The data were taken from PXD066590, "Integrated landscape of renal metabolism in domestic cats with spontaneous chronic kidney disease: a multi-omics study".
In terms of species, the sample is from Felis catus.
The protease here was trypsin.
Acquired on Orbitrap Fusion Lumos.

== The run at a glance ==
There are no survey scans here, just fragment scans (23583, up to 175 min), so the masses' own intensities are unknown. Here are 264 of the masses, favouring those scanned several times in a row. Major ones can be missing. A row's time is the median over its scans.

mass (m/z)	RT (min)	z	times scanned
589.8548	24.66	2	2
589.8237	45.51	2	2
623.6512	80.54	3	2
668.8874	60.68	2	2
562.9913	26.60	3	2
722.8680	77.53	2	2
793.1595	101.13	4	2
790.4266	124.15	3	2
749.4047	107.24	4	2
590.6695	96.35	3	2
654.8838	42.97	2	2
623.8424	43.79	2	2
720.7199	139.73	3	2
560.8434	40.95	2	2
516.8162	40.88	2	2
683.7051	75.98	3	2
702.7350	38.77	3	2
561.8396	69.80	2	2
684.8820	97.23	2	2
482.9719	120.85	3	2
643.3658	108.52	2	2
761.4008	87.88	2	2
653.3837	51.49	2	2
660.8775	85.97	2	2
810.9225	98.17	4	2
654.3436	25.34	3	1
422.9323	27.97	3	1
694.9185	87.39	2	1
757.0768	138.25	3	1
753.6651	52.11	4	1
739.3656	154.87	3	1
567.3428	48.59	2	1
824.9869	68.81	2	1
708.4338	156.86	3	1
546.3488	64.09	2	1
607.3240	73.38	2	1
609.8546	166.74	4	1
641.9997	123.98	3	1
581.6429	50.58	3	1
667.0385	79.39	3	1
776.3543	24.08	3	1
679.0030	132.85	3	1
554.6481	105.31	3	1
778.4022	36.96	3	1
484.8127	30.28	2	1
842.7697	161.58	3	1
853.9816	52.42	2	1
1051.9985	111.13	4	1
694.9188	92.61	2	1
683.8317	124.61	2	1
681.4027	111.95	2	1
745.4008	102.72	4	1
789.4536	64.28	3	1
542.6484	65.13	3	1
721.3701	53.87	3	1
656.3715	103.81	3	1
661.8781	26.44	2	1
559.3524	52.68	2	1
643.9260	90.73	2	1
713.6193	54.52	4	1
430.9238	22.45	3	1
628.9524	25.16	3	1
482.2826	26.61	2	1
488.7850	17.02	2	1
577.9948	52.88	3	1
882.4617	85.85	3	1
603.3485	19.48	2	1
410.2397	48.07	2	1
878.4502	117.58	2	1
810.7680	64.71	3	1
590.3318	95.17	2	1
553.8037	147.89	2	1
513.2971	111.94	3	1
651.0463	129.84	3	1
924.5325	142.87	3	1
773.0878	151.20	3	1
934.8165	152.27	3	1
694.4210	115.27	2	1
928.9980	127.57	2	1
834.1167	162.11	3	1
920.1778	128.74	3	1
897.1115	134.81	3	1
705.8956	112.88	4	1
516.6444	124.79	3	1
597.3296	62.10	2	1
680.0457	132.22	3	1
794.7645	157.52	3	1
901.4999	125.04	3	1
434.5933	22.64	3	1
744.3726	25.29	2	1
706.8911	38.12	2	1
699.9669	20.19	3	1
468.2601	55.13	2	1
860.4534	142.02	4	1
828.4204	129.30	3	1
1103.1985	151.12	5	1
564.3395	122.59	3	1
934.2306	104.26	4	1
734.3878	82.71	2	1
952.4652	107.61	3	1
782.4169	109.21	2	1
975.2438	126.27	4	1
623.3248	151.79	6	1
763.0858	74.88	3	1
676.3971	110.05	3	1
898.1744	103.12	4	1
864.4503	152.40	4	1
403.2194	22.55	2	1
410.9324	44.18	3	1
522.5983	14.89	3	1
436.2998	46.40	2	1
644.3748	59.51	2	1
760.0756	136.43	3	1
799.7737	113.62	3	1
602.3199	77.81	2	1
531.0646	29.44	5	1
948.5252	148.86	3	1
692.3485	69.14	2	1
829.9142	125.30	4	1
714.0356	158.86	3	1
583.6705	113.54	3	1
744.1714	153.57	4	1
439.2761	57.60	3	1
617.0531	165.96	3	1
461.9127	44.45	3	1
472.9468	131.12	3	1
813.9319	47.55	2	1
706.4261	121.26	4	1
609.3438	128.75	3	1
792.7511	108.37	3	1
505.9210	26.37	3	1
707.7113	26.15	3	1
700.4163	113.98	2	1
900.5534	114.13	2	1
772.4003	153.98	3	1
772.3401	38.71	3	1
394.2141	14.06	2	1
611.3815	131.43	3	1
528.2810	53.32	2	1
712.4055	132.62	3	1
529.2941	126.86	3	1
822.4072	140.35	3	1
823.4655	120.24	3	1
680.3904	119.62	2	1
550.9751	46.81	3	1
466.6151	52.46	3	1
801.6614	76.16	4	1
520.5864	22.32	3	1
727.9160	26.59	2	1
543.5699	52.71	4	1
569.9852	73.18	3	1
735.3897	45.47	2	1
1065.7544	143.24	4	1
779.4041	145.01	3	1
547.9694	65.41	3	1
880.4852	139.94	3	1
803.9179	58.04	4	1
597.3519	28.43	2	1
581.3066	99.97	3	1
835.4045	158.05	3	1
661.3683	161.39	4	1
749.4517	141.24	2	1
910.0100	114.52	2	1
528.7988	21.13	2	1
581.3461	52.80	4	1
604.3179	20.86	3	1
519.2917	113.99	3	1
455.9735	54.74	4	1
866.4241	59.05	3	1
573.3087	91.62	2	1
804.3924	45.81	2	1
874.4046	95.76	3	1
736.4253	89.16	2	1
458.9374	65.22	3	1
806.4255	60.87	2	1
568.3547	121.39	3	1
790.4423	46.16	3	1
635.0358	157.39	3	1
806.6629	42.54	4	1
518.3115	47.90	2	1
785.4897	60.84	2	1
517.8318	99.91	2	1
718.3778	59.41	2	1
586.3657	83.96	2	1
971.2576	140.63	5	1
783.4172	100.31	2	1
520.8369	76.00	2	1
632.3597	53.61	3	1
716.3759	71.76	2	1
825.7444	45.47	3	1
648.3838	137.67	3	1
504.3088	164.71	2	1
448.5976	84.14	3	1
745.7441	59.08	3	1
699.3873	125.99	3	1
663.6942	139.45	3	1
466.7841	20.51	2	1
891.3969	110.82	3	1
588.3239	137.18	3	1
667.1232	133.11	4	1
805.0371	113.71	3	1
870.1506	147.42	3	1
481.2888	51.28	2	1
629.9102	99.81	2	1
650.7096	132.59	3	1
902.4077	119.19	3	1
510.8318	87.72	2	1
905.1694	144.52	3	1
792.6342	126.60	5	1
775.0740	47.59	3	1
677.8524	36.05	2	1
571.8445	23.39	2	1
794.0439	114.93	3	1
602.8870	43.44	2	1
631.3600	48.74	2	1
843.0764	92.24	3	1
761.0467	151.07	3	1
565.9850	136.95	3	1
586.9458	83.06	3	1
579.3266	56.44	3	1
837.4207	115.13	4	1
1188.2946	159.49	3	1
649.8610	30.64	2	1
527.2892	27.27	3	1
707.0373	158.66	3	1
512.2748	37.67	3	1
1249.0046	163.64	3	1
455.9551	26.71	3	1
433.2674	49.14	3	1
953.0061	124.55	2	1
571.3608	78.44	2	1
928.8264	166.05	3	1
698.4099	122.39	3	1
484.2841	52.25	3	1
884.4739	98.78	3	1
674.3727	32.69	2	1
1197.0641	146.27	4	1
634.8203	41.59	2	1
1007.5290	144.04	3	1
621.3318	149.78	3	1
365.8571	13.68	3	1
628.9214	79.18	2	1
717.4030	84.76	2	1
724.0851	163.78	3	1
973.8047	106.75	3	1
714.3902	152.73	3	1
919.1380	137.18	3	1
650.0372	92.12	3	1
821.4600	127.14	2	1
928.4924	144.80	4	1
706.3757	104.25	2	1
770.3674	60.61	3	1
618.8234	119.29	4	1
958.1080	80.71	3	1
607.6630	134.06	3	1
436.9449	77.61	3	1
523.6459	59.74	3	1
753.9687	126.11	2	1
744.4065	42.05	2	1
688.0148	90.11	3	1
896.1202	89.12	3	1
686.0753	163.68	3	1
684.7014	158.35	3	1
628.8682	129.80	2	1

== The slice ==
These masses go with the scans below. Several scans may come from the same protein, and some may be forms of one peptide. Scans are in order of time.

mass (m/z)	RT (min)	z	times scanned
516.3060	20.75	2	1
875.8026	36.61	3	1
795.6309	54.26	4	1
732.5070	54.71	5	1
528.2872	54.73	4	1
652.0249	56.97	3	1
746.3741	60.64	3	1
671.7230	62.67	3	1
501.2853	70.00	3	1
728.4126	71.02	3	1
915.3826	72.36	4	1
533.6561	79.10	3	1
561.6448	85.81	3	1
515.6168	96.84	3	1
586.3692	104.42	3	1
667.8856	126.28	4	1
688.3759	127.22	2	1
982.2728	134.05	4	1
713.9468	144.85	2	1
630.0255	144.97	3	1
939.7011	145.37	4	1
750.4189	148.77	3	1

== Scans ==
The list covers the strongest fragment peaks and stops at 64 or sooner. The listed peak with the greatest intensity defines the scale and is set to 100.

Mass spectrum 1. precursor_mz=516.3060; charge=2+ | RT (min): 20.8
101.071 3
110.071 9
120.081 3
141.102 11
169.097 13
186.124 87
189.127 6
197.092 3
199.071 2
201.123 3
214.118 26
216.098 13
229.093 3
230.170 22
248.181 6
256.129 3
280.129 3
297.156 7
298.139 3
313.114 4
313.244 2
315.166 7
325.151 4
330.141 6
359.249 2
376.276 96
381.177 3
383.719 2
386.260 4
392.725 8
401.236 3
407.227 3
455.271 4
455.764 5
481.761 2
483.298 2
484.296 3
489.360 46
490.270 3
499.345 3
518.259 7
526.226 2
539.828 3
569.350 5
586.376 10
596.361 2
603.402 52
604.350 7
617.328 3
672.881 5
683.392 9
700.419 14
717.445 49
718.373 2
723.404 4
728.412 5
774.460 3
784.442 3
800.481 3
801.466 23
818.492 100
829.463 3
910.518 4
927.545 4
Labelled peaks:
mz,ion
376.276,y1
489.360,y2
603.402,y3
717.445,y4
818.492,y5
214.118,b2
315.166,b3
359.249,y1-NH3
586.376,y3-NH3
700.419,y4-NH3
800.481,y5-H2O
801.466,y5-NH3
401.236,y5-NH3++
197.092,b2-NH3
297.156,b3-H2O
298.139,b3-NH3
526.226,b5-NH3
186.124,a2
201.123,int(VT)
216.098,int(TN)
229.093,int(NN)
330.141,int(TNN)
230.170,whole tag
Peptide: NVTNNLK[+229.1629] (confidence 99%)
From: Tropomyosin 4 (TPM4, A0ABI7YWZ5)

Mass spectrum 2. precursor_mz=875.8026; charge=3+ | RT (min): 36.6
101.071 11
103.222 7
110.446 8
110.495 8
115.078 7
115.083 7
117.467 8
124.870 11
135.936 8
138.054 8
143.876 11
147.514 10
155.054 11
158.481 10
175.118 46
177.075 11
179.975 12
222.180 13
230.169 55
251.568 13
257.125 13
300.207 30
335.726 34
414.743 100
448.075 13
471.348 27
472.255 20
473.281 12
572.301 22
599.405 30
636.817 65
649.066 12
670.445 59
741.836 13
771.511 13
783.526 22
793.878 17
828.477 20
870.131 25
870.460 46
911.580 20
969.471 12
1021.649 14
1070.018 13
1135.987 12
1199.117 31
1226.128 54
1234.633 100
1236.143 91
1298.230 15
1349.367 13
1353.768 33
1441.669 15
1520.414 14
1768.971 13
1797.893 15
Labelled peaks:
mz,ion
175.118,y1
473.281,y4
828.477,y7
414.743,y7++
472.255,y8++
572.301,y10++
636.817,y11++
793.878,y14++
471.348,b2
599.405,b3
300.207,b3++
670.445,b4
335.726,b4++
783.526,b5
911.580,b6
1353.768,b10
1226.128,b20++
1441.669,y13-NH3
969.471,y17-H2O++
870.131,parent-NH3+++
257.125,int(QQ)
101.071,imm Q
230.169,whole tag
870.460,parent-NH3+++ isotope
Peptide: K[+229.1629]IQALQQQADEAEDRAQGLQR (confidence 65%); [+229.1629]-KIQALQQQADEAEDRAQGLQR (confidence 35%)
From: Tropomyosin 4 (TPM4, A0ABI7YWZ5)

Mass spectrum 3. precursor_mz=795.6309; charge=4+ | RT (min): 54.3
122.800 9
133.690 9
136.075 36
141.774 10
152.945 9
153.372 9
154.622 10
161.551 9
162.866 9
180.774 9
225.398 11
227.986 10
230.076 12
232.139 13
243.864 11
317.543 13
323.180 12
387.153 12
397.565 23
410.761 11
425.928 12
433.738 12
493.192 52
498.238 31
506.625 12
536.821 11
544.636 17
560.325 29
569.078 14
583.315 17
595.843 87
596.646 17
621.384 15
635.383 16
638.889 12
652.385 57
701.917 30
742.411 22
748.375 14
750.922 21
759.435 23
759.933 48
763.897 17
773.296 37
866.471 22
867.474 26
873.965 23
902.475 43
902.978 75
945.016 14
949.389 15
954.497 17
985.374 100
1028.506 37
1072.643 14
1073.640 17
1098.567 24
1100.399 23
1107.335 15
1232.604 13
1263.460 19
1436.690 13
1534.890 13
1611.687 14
Labelled peaks:
mz,ion
232.139,y2
498.238,y4
773.296,y6
387.153,y6++
985.374,y8
493.192,y8++
1100.399,y9
1263.460,y10
560.325,b8++
595.843,b9++
397.565,b9+++
652.385,b10++
701.917,b11++
759.435,b12++
506.625,b12+++
544.636,b13+++
873.965,b14++
902.475,b15++
750.922,b12-NH3++
230.076,int(DN)
136.075,imm Y
902.978,b15++ isotope
Peptide: [+229.1629]-ALVRPSEHALVDNDGLYDPDC[+57.0215]DHEGR (confidence 99%)
From: Thyroglobulin type-1 domain-containing protein (TACSTD2, A0ABI8A9W7)

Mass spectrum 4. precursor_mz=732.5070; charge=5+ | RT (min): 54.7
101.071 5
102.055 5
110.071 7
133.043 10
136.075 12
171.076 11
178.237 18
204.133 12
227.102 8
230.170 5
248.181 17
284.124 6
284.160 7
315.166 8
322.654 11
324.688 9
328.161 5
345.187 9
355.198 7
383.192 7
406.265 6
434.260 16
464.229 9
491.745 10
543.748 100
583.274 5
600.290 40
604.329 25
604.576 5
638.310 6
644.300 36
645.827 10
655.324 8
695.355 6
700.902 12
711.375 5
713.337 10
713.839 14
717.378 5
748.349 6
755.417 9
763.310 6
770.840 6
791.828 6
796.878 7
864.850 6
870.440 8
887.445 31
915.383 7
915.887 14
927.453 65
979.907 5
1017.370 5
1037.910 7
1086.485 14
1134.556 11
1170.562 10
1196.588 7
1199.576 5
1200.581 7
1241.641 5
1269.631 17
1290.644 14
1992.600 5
Labelled peaks:
mz,ion
770.840,y11++
324.688,b3++
1086.485,b6
543.748,b6++
1199.576,b7
600.290,b7++
713.337,b9++
915.383,b12++
979.907,b13++
102.055,imm E
110.071,imm H
133.043,imm C(cam)
136.075,imm Y
230.170,whole tag
713.839,b9++ isotope
915.887,b12++ isotope
1200.581,b7 isotope
Peptide: [+229.1629]-RFDYC[+57.0215]DIPEC[+57.0215]EDEC[+57.0215]MHC[+57.0215]SGENYEGK[+229.1629] (confidence 90%)
From: Plasminogen (PLG, A0ABI7ZLQ3)

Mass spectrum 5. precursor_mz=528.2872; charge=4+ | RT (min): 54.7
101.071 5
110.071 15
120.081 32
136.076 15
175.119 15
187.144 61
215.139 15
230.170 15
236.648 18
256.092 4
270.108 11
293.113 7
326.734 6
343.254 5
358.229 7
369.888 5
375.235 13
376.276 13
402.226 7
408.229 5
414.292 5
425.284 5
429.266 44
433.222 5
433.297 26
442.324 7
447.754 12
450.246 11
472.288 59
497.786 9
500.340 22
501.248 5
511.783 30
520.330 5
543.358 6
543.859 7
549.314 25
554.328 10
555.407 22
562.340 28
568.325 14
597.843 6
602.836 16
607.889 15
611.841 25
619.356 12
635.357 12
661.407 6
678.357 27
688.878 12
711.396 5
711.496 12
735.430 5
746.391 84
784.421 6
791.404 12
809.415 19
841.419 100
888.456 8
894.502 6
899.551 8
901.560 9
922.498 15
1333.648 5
Labelled peaks:
mz,ion
175.119,y1
375.235,y3
236.648,y4++
619.356,y5
791.404,y7
888.456,y8
343.254,b1
894.502,b5
447.754,b5++
511.783,b6++
568.325,b7++
611.841,b8++
408.229,b8+++
688.878,b10++
746.391,b11++
602.836,b8-H2O++
270.108,int(PGD)
101.071,imm Q
110.071,imm H
120.081,imm F
230.170,whole tag
Peptide: [+229.1629]-IEREHQISPGDFPSLR (confidence 99%)
From: EH domain-containing protein 1 (MAP4K2, A0ABI8AQW1)

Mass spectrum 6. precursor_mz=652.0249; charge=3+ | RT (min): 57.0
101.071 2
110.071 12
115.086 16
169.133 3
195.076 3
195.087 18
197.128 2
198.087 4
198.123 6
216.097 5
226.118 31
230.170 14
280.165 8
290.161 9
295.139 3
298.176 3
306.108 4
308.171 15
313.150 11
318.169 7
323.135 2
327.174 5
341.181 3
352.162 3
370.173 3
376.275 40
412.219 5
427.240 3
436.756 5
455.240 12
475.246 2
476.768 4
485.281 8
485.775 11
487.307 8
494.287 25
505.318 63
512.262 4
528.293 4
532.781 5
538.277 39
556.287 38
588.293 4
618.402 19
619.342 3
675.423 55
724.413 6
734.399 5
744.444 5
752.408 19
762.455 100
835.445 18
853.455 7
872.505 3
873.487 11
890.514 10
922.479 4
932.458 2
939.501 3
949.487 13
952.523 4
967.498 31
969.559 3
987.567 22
Labelled peaks:
mz,ion
376.275,y1
505.318,y2
618.402,y3
675.423,y4
762.455,y5
890.514,y6
987.567,y7
494.287,y7++
195.087,b2
308.171,b3
455.240,b4
556.287,b5
327.174,b6++
752.408,b7
853.455,b8
967.498,b9
532.781,b10++
487.307,y2-H2O
744.444,y5-H2O
872.505,y6-H2O
873.487,y6-NH3
436.756,y6-H2O++
969.559,y7-H2O
485.281,y7-H2O++
485.775,y7-NH3++
290.161,b3-H2O
538.277,b5-H2O
318.169,b6-H2O++
734.399,b7-H2O
835.445,b8-H2O
949.487,b9-H2O
475.246,b9-H2O++
588.293,b11-NH3++
528.293,a5
724.413,a7
939.501,a9
169.133,int(PV-CO)
197.128,int(PV)
198.087,int(TN-H2O)
198.123,int(PQ-CO)
216.097,int(TN)
226.118,int(PQ)
280.165,int(TPV-H2O)
295.139,int(TNP-H2O)
298.176,int(TPV)
313.150,int(TNP)
370.173,int(PQSG)
412.219,int(PVTN)
101.071,imm Q
110.071,imm H
230.170,whole tag
Peptide: HGIFTPVTNPQSGLEK[+229.1629] (confidence 99%)
From: Plasminogen (PLG, A0ABI7ZLQ3)

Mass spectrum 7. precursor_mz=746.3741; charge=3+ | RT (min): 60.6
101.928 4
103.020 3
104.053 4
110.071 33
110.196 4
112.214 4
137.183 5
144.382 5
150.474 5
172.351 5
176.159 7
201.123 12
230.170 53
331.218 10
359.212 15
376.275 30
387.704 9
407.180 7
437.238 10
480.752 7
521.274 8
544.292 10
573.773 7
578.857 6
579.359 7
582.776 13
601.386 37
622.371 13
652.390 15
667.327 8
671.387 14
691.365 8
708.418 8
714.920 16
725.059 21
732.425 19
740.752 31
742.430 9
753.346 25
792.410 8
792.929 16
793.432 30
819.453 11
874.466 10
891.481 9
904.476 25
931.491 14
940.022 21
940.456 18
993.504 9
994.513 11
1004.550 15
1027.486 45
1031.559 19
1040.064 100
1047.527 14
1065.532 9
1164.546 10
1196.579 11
Labelled peaks:
mz,ion
376.275,y1
601.386,y3
732.425,y4
904.476,y6
521.274,y7++
359.212,b1
544.292,b3
691.365,b4
792.410,b5
891.481,b6
1065.532,b8
1196.579,b9
667.327,b10++
753.346,b12++
1047.527,b8-H2O
331.218,a1
104.053,imm M
110.071,imm H
230.170,whole tag
Peptide: [+229.1629]-EANFTVSSMHGDMPQK[+229.1629] (confidence 99%)
From: RNA helicase (EIF4A3, A0ABI7Z4L7)
Another precursor seems to contribute: [+229.1629]-ELQAAGK[+229.1629]SPEDFEK[+229.1629] (3+, m/z 746.09): y3 652.390, b4 671.387, b5 742.430, y6 993.504

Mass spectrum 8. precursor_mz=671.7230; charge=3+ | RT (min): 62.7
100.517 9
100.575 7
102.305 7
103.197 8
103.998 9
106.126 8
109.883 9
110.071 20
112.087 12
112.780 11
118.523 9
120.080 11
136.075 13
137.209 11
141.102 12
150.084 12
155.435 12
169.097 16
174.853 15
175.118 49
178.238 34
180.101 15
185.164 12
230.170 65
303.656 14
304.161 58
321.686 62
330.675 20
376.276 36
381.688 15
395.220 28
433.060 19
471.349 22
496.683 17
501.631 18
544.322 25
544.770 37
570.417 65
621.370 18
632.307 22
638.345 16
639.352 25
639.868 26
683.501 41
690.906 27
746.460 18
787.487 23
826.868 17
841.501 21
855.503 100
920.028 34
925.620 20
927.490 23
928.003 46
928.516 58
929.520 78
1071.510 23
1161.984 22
Labelled peaks:
mz,ion
175.118,y1
304.161,y2
330.675,y5++
544.770,y9++
471.349,b2
570.417,b3
683.501,b4
925.620,b6
855.503,b13++
920.028,b14++
1071.510,y9-NH3
746.460,b11-H2O++
112.087,imm R-NH3
230.170,whole tag
Peptide: K[+229.1629]LVILEGELERAEER (confidence 65%); [+229.1629]-KLVILEGELERAEER (confidence 25%)
From: Tropomyosin 4 (TPM4, A0ABI7YWZ5)

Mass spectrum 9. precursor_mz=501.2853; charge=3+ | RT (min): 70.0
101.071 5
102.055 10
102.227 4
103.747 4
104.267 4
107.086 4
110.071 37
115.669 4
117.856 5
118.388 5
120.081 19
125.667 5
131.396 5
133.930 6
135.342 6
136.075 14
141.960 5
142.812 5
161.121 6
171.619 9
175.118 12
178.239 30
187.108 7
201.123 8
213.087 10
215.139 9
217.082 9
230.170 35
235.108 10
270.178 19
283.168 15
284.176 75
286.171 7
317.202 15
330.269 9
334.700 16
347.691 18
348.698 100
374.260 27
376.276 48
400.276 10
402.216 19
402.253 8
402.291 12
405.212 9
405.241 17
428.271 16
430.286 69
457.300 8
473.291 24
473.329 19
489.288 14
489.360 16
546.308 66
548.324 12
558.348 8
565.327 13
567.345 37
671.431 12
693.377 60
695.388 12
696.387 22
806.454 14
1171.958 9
Labelled peaks:
mz,ion
376.276,y1
693.377,y4
567.345,b3
284.176,b3++
696.387,b4
348.698,b4++
405.241,b5++
430.286,y2-NH3
217.082,int(SE)
102.055,imm E
110.071,imm H
230.170,whole tag
Peptide: [+229.1629]-LHSELDMAK[+229.1629] (confidence 50%); [+229.1629]-LSHELDMAK[+229.1629] (confidence 10%)
From: Target of myb1 like 1 membrane trafficking protein (TOM1L1, A0ABI7ZZ81), if the peptide is right

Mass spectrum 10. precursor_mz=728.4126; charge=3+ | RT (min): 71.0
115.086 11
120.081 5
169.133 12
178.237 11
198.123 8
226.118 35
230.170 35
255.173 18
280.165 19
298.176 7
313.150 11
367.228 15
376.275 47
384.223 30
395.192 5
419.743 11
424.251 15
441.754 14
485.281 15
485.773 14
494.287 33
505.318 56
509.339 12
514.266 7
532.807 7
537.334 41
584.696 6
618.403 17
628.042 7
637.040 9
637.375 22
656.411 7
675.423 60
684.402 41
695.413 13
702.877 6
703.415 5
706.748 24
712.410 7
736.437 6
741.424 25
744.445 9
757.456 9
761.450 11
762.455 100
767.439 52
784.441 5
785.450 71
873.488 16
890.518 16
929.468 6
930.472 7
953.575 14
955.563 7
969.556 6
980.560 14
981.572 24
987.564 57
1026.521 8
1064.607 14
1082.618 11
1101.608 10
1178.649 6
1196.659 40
Relative to scan 6, this peptide measures about 229.16 Da heavier. Recurring here: that scan's y1, y2, y3, y4, y5, y6, y7 and y7++. Shifted by that mass, divided by the ion's charge: that scan's b2 to 424.251, b3 to 537.334, b4 to 684.402, b5 to 785.450, b6++ to 441.754.
Labelled peaks:
mz,ion
376.275,y1
505.318,y2
618.403,y3
675.423,y4
762.455,y5
890.518,y6
987.564,y7
494.287,y7++
1101.608,y8
367.228,b1
424.251,b2
537.334,b3
684.402,b4
785.450,b5
441.754,b6++
981.572,b7
1082.618,b8
1196.659,b9
744.445,y5-H2O
873.488,y6-NH3
969.556,y7-H2O
485.281,y7-H2O++
485.773,y7-NH3++
767.439,b5-H2O
384.223,b5-H2O++
1064.607,b8-H2O
532.807,b8-H2O++
1178.649,b9-H2O
702.877,b11-NH3++
509.339,a3
656.411,a4
757.456,a5
953.575,a7
198.123,int(PQ-CO)
226.118,int(PQ)
280.165,int(TPV-H2O)
298.176,int(TPV)
313.150,int(TNP)
120.081,imm F
230.170,whole tag
Peptide: [+229.1629]-HGIFTPVTNPQSGLEK[+229.1629] (confidence 99%)
From: Plasminogen (PLG, A0ABI7ZLQ3)

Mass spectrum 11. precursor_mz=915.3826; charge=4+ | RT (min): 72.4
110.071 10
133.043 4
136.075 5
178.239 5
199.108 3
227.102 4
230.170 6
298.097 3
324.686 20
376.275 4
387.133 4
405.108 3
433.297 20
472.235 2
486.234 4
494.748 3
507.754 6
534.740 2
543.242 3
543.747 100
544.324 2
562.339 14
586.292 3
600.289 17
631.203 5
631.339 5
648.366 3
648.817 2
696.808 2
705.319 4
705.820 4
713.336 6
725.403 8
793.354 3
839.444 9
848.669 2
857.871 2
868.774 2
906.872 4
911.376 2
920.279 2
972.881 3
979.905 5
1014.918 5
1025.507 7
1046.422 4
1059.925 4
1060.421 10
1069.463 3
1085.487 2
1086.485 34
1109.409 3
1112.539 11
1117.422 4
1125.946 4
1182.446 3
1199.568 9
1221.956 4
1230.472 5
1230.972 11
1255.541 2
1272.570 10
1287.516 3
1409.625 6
Same neutral mass as scan 4, in a different charge state, but 18 min later. The peaks in common include that scan's b3++, b6, b6++, b7, b7++, b9++ and b13++.
Labelled peaks:
mz,ion
376.275,y1
433.297,y2
562.339,y3
725.403,y4
839.444,y5
1025.507,y7
1112.539,y8
1272.570,y9
1409.625,y10
705.319,y10++
972.881,y14++
1117.422,y16++
1230.472,y18++
648.366,b3
324.686,b3++
486.234,b5++
1086.485,b6
543.747,b6++
1199.568,b7
600.289,b7++
648.817,b8++
713.336,b9++
793.354,b10++
857.871,b11++
979.905,b13++
1059.925,b14++
544.324,y3-H2O
1255.541,y9-NH3
696.808,y10-NH3++
1221.956,y18-NH3++
631.339,b3-NH3
1069.463,b6-NH3
534.740,b6-H2O++
906.872,b12-NH3++
199.108,int(PE-CO)
227.102,int(PE)
298.097,int(HC[+57.0215])
387.133,int(PEC[+57.0215])
405.108,int(C[+57.0215]ED)
631.203,int(PEC[+57.0215]ED)
110.071,imm H
133.043,imm C(cam)
136.075,imm Y
230.170,whole tag
705.820,y10++ isotope
1060.421,b14++ isotope
1230.972,y18++ isotope
Peptide: [+229.1629]-RFDYC[+57.0215]DIPEC[+57.0215]EDEC[+57.0215]MHC[+57.0215]SGENYEGK[+229.1629] (confidence 99%)
From: Plasminogen (PLG, A0ABI7ZLQ3)

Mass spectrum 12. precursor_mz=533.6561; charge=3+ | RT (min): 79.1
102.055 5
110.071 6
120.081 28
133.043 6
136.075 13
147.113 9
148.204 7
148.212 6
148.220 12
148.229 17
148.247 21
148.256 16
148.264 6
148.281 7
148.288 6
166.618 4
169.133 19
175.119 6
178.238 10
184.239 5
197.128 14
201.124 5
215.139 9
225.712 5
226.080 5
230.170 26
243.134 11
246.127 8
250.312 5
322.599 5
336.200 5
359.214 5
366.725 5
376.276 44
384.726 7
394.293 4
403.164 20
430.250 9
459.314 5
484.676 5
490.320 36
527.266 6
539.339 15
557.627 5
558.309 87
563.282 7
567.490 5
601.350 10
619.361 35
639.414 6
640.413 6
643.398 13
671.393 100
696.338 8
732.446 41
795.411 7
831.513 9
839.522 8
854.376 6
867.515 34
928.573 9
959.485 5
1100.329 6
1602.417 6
Labelled peaks:
mz,ion
376.276,y1
490.320,y2
619.361,y3
732.446,y4
366.725,y4++
831.513,y5
928.573,y6
359.214,b1
430.250,b2
558.309,b3
671.393,b4
867.515,b6
601.350,y3-H2O
643.398,a4
839.522,a6
169.133,int(PV-CO)
197.128,int(PV)
215.139,int(IE-CO)
243.134,int(IE)
102.055,imm E
230.170,whole tag
Peptide: [+229.1629]-EAQLPVIENK[+229.1629] (confidence 99%)
From: Plasminogen (PLG, A0ABI7ZLQ3)

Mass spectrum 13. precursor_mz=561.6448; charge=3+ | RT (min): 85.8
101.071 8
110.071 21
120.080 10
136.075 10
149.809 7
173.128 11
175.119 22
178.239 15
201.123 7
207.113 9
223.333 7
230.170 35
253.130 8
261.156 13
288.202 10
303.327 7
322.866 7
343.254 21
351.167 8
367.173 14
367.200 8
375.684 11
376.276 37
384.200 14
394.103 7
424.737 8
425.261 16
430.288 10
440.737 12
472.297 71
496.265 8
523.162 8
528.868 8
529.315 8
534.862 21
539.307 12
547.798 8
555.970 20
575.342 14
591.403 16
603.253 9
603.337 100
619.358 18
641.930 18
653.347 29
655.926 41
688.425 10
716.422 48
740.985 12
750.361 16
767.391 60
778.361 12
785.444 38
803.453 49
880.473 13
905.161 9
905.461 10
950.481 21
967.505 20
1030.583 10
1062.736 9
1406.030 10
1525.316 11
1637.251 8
Labelled peaks:
mz,ion
175.119,y1
288.202,y2
425.261,y3
539.307,y4
653.347,y5
767.391,y6
384.200,y6++
880.473,y7
440.737,y7++
967.505,y8
343.254,b1
472.297,b2
603.337,b3
716.422,b4
803.453,b5
1030.583,b7
750.361,y6-NH3
375.684,y6-NH3++
950.481,y8-NH3
785.444,b5-H2O
575.342,a3
688.425,a4
555.970,parent-NH3+++
173.128,int(LS-CO)
201.123,int(LS)
110.071,imm H
230.170,whole tag
Peptide: [+229.1629]-LEMLSLNNNHLR (confidence 99%)
From: Leucine rich repeat containing 57 (LRRC57, A0ABI7XS16)

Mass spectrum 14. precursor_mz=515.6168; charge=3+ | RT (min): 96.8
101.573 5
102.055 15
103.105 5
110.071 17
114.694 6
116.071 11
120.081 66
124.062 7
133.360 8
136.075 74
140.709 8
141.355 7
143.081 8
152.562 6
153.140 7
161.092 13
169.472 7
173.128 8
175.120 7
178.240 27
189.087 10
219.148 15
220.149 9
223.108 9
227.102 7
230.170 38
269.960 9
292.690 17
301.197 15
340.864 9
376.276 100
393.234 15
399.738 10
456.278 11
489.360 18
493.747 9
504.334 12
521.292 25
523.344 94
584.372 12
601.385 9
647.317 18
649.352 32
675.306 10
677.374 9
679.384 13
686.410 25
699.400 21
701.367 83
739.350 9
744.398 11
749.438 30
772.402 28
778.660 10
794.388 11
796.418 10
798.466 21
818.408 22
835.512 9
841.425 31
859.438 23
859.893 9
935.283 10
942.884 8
Labelled peaks:
mz,ion
376.276,y1
523.344,y2
686.410,y3
701.367,b5
772.402,b6
859.438,b7
841.425,b7-H2O
120.081,imm F
136.075,imm Y
230.170,whole tag
Peptide: [+229.1629]-GLDADASYFK[+229.1629] (confidence 98%)
From: Dehydrogenase/reductase 7 (DHRS7, A0ABI7ZD10)

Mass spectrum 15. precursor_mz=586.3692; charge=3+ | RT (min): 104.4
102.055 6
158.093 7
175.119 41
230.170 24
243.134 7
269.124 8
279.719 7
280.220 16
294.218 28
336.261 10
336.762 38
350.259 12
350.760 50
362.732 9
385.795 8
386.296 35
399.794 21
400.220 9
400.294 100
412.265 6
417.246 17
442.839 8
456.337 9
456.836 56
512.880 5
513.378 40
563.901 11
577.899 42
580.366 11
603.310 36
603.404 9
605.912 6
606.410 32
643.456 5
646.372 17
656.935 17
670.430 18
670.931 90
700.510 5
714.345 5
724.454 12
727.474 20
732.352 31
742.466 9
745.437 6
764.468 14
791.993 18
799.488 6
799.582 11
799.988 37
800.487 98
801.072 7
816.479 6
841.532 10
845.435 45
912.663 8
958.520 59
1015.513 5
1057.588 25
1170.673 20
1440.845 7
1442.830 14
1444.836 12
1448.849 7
Labelled peaks:
mz,ion
175.119,y1
417.246,y3
603.310,y5
732.352,y6
845.435,y7
958.520,y8
1057.588,y9
1170.673,y10
294.218,b1++
700.510,b2
350.760,b2++
799.582,b3
400.294,b3++
912.663,b4
456.836,b4++
513.378,b5++
577.899,b6++
606.410,b7++
670.931,b8++
727.474,b9++
791.993,b10++
158.093,y1-NH3
400.220,y3-NH3
714.345,y6-H2O
580.366,parent-H2O+++
243.134,int(LE)
102.055,imm E
230.170,whole tag
Peptide: [+229.1629]-K[+229.1629]LVILEGELER (confidence 99%)
From: Tropomyosin 4 (TPM4, A0ABI7YWZ5)

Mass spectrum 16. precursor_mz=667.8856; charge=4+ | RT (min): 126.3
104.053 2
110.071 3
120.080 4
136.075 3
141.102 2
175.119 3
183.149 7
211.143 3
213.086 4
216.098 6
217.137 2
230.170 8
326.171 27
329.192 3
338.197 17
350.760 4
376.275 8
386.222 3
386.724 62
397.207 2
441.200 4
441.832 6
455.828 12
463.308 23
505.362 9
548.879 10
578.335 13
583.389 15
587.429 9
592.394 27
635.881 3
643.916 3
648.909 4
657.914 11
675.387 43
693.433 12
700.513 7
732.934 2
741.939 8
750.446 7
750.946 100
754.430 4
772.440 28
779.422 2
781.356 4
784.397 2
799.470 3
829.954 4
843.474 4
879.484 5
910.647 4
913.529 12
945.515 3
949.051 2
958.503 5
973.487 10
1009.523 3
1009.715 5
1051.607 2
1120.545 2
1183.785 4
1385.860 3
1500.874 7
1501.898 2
Labelled peaks:
mz,ion
376.275,y1
463.308,y2
578.335,y3
675.387,y4
338.197,y4++
772.440,y5
386.724,y5++
843.474,y6
958.503,y7
587.429,b1
700.513,b2
350.760,b2++
910.647,b4
455.828,b4++
1009.715,b5
505.362,b5++
548.879,b6++
1183.785,b7
592.394,b7++
657.914,b8++
1385.860,b9
693.433,b9++
1500.874,b10
750.946,b10++
799.470,b11++
913.529,b13++
949.051,b14++
329.192,y4-H2O++
754.430,y5-H2O
583.389,b7-H2O++
648.909,b8-H2O++
741.939,b10-H2O++
183.149,int(IP-CO)
211.143,int(IP)
213.086,int(DP)
326.171,int(DPL)
397.207,int(ADPL)
441.200,int(DPLD)
104.053,imm M
230.170,whole tag
Peptide: [+229.1629]-K[+229.1629]IPIVSSMADPLDAPPDSK[+229.1629] (confidence 99%)
From: PDZ domain-containing protein (PDZK1, A0ABI7ZKX1)

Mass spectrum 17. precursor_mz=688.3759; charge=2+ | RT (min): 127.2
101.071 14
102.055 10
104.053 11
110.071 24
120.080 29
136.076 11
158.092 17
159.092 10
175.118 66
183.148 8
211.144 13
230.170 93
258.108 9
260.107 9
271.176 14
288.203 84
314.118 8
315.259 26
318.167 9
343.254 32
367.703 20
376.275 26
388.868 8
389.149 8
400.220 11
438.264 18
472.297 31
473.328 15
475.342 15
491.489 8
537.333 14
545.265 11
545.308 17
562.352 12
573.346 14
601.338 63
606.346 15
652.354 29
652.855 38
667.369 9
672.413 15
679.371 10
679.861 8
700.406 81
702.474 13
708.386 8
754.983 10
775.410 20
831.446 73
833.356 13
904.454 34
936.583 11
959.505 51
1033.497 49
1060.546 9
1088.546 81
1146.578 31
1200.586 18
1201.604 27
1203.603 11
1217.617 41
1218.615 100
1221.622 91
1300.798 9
Labelled peaks:
mz,ion
175.118,y1
288.203,y2
545.308,y4
775.410,y6
904.454,y7
1033.497,y8
343.254,b1
472.297,b2
601.338,b3
700.406,b4
831.446,b5
959.505,b6
1088.546,b7
158.092,y1-NH3
271.176,y2-NH3
400.220,y3-NH3
315.259,a1
573.346,a3
672.413,a4
1060.546,a7
679.371,parent-H2O++
679.861,parent-NH3++
258.108,int(QE)
260.107,int(MQ)
389.149,int(MQE)
101.071,imm Q
102.055,imm E
104.053,imm M
230.170,whole tag
Peptide: [+229.1629]-LEEVMQELR (confidence 99%)
From: Coronin (CORO1B, A0ABI8A6A9)

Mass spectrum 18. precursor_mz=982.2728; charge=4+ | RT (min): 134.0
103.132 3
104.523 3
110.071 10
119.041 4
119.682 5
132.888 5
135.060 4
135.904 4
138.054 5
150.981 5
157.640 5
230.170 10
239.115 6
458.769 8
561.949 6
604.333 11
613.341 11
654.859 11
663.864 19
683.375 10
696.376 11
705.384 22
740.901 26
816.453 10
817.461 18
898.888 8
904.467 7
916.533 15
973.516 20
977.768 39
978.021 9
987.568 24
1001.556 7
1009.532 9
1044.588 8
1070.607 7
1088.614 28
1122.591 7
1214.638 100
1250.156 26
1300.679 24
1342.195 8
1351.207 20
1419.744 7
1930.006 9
Labelled peaks:
mz,ion
816.453,y12++
973.516,y16++
1122.591,y20++
1214.638,y22++
1250.156,y23++
1300.679,y24++
1351.207,y25++
1419.744,y26++
817.461,b7
916.533,b8
987.568,b9
1088.614,b10
613.341,b11++
663.864,b12++
1342.195,y25-H2O++
1070.607,b10-H2O
604.333,b11-H2O++
654.859,b12-H2O++
705.384,b13-H2O++
740.901,b14-H2O++
977.768,parent-H2O++++
978.021,parent-NH3++++
239.115,int(TH)
110.071,imm H
230.170,whole tag
Peptide: [+229.1629]-LGASTSAVATHTTAPSGGLAGAGEAGK[+229.1629]LEEVMQELR (confidence 90%)
From: Coronin (CORO1B, A0ABI8A6A9)

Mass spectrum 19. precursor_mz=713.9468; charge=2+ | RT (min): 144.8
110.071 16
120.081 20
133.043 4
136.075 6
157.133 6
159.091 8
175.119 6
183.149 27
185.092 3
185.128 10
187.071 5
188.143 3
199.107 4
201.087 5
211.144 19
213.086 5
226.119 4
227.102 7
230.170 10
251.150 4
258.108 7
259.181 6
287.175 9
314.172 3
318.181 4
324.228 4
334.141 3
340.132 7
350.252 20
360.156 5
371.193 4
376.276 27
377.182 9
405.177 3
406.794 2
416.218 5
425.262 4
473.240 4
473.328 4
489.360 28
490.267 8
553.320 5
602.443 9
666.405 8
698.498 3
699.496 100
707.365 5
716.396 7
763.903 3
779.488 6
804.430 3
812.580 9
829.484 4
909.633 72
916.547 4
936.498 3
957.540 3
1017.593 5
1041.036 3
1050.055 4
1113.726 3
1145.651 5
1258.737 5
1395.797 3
Labelled peaks:
mz,ion
376.276,y1
489.360,y2
602.443,y3
699.496,y4
812.580,y5
406.794,y5++
909.633,y6
1113.726,y8
185.128,b2
314.172,b3
371.193,b4
157.133,a2
183.149,int(PL-CO)
187.071,int(EG)
201.087,int(AE)
211.144,int(PL)
258.108,int(AEG)
324.228,int(LPL)
334.141,int(EGF)
405.177,int(AEGF)
120.081,imm F
230.170,whole tag
Peptide: LAEGFPLPLLK[+229.1629] (confidence 99%)
From: Lipopolysaccharide-binding protein (LBP, A0ABI8A2Q5)

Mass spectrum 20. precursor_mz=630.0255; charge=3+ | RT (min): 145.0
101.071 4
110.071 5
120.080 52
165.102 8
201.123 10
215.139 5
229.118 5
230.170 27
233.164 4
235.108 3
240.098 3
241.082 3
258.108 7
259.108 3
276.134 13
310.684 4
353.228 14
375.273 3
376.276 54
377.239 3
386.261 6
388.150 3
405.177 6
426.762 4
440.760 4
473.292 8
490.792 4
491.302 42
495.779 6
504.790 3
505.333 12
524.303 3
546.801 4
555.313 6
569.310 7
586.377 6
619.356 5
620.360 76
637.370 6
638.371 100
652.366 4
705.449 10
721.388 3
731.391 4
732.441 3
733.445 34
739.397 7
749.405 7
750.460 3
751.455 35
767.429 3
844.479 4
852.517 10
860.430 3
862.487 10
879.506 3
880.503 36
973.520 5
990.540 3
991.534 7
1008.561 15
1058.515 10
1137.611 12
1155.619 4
Labelled peaks:
mz,ion
376.276,y1
491.302,y2
638.371,y3
751.455,y4
1155.619,y7
505.333,b2
620.360,b3
310.684,b3++
733.445,b4
440.760,b5++
504.790,b6++
1137.611,b7
569.310,b7++
473.292,y2-H2O
990.540,y6-H2O
495.779,b6-H2O++
705.449,a4
201.123,int(DI-CO)
229.118,int(DI)
240.098,int(QE-H2O)
258.108,int(QE)
276.134,int(FQ)
405.177,int(FQE)
586.377,int(K[+229.1629]DI)
101.071,imm Q
120.080,imm F
230.170,whole tag
Peptide: FK[+229.1629]DIFQEIFDK[+229.1629] (confidence 99%)
From: Isocitrate dehydrogenase [NADP] (IDH2, A0ABI7YM89)

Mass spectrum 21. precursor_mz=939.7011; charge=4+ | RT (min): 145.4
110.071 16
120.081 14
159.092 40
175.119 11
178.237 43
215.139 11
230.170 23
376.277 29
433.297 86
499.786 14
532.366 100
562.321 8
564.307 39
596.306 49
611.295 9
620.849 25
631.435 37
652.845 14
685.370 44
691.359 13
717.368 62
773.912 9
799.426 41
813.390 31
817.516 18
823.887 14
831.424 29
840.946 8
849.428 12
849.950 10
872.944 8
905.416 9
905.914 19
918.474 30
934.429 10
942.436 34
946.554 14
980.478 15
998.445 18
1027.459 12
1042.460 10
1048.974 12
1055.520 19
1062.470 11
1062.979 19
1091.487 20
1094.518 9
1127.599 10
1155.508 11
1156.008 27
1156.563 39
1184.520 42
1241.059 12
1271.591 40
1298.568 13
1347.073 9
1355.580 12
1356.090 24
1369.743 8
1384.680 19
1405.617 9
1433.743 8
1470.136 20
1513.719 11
Labelled peaks: none made
Peptide: unassigned

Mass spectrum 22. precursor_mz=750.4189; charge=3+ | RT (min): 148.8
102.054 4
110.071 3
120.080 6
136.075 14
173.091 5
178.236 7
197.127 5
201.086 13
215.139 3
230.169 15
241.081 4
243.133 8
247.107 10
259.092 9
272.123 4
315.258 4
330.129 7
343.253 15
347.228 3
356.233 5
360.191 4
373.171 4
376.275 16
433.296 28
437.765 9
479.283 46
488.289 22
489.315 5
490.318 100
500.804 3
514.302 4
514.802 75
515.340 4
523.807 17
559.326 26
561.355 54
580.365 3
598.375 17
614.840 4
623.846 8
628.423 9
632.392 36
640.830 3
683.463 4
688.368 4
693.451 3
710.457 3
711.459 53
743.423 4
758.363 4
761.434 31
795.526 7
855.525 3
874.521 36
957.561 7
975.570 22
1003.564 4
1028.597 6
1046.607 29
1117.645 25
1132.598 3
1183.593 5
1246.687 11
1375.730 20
Labelled peaks:
mz,ion
376.275,y1
433.296,y2
490.318,y3
561.355,y4
632.392,y5
761.434,y6
437.765,y7++
1003.564,y8
1132.598,y9
688.368,y12++
343.253,b1
598.375,b4
711.459,b5
874.521,b6
975.570,b7
1046.607,b8
1117.645,b9
1246.687,b10
1375.730,b11
743.423,y6-H2O
580.365,b4-H2O
693.451,b5-H2O
957.561,b7-H2O
1028.597,b8-H2O
315.258,a1
683.463,a5
173.091,int(TA)
197.127,int(TI-H2O)
201.086,int(AE)
215.139,int(TI)
241.081,int(EE-H2O)
243.133,int(EI)
259.092,int(EE)
272.123,int(AAE)
330.129,int(AEE)
373.171,int(TAAE)
102.054,imm E
136.075,imm Y
230.169,whole tag
Peptide: [+229.1629]-LPGTIYTAAEEIEAAGGK[+229.1629] (confidence 99%)
From: Hydroxysteroid dehydrogenase-like protein 2 (HSDL2, A0ABI7WY11)

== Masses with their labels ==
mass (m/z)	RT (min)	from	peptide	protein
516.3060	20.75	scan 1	NVTNNLK[+229.1629]	TPM4
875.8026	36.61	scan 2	K[+229.1629]IQALQQQADEAEDRAQGLQR (site uncertain)	TPM4
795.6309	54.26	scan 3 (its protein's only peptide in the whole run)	[+229.1629]-ALVRPSEHALVDNDGLYDPDC[+57.0215]DHEGR	TACSTD2 (rests on one peptide)
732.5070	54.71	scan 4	[+229.1629]-RFDYC[+57.0215]DIPEC[+57.0215]EDEC[+57.0215]MHC[+57.0215]SGENYEGK[+229.1629]	PLG
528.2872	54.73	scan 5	[+229.1629]-IEREHQISPGDFPSLR	MAP4K2
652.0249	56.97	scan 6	HGIFTPVTNPQSGLEK[+229.1629]	PLG
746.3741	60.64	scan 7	[+229.1629]-EANFTVSSMHGDMPQK[+229.1629]	EIF4A3
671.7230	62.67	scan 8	K[+229.1629]LVILEGELERAEER (site uncertain)	TPM4
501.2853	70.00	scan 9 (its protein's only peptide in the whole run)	[+229.1629]-LHSELDMAK[+229.1629] (uncertain)	TOM1L1, if the peptide is right (rests on one peptide)
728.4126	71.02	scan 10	[+229.1629]-HGIFTPVTNPQSGLEK[+229.1629]	PLG
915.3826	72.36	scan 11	[+229.1629]-RFDYC[+57.0215]DIPEC[+57.0215]EDEC[+57.0215]MHC[+57.0215]SGENYEGK[+229.1629]	PLG
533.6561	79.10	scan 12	[+229.1629]-EAQLPVIENK[+229.1629]	PLG
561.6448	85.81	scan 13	[+229.1629]-LEMLSLNNNHLR	LRRC57
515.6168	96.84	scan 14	[+229.1629]-GLDADASYFK[+229.1629]	DHRS7
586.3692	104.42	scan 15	[+229.1629]-K[+229.1629]LVILEGELER	TPM4
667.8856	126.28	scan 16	[+229.1629]-K[+229.1629]IPIVSSMADPLDAPPDSK[+229.1629]	PDZK1
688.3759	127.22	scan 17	[+229.1629]-LEEVMQELR	CORO1B
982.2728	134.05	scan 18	[+229.1629]-LGASTSAVATHTTAPSGGLAGAGEAGK[+229.1629]LEEVMQELR	CORO1B
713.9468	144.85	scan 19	LAEGFPLPLLK[+229.1629]	LBP
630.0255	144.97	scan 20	FK[+229.1629]DIFQEIFDK[+229.1629]	IDH2
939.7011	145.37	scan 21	unlabelled	-
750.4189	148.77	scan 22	[+229.1629]-LPGTIYTAAEEIEAAGGK[+229.1629]	HSDL2

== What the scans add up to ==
- Scans 1, 2, 8 and 15: 4 peptides of Tropomyosin 4 (TPM4, A0ABI7YWZ5). These scans cover residues 13-33, 132-146 and 163-169 of its 248 residues.
- Scans 4, 6, 10, 11 and 12: 3 peptides of Plasminogen (PLG, A0ABI7ZLQ3). These scans cover residues 172-196, 515-530 and 720-729 of its 812 residues.
- Scans 17 and 18: 2 peptides of Coronin (CORO1B, A0ABI8A6A9). These scans cover residues 573-608 of its 636 residues.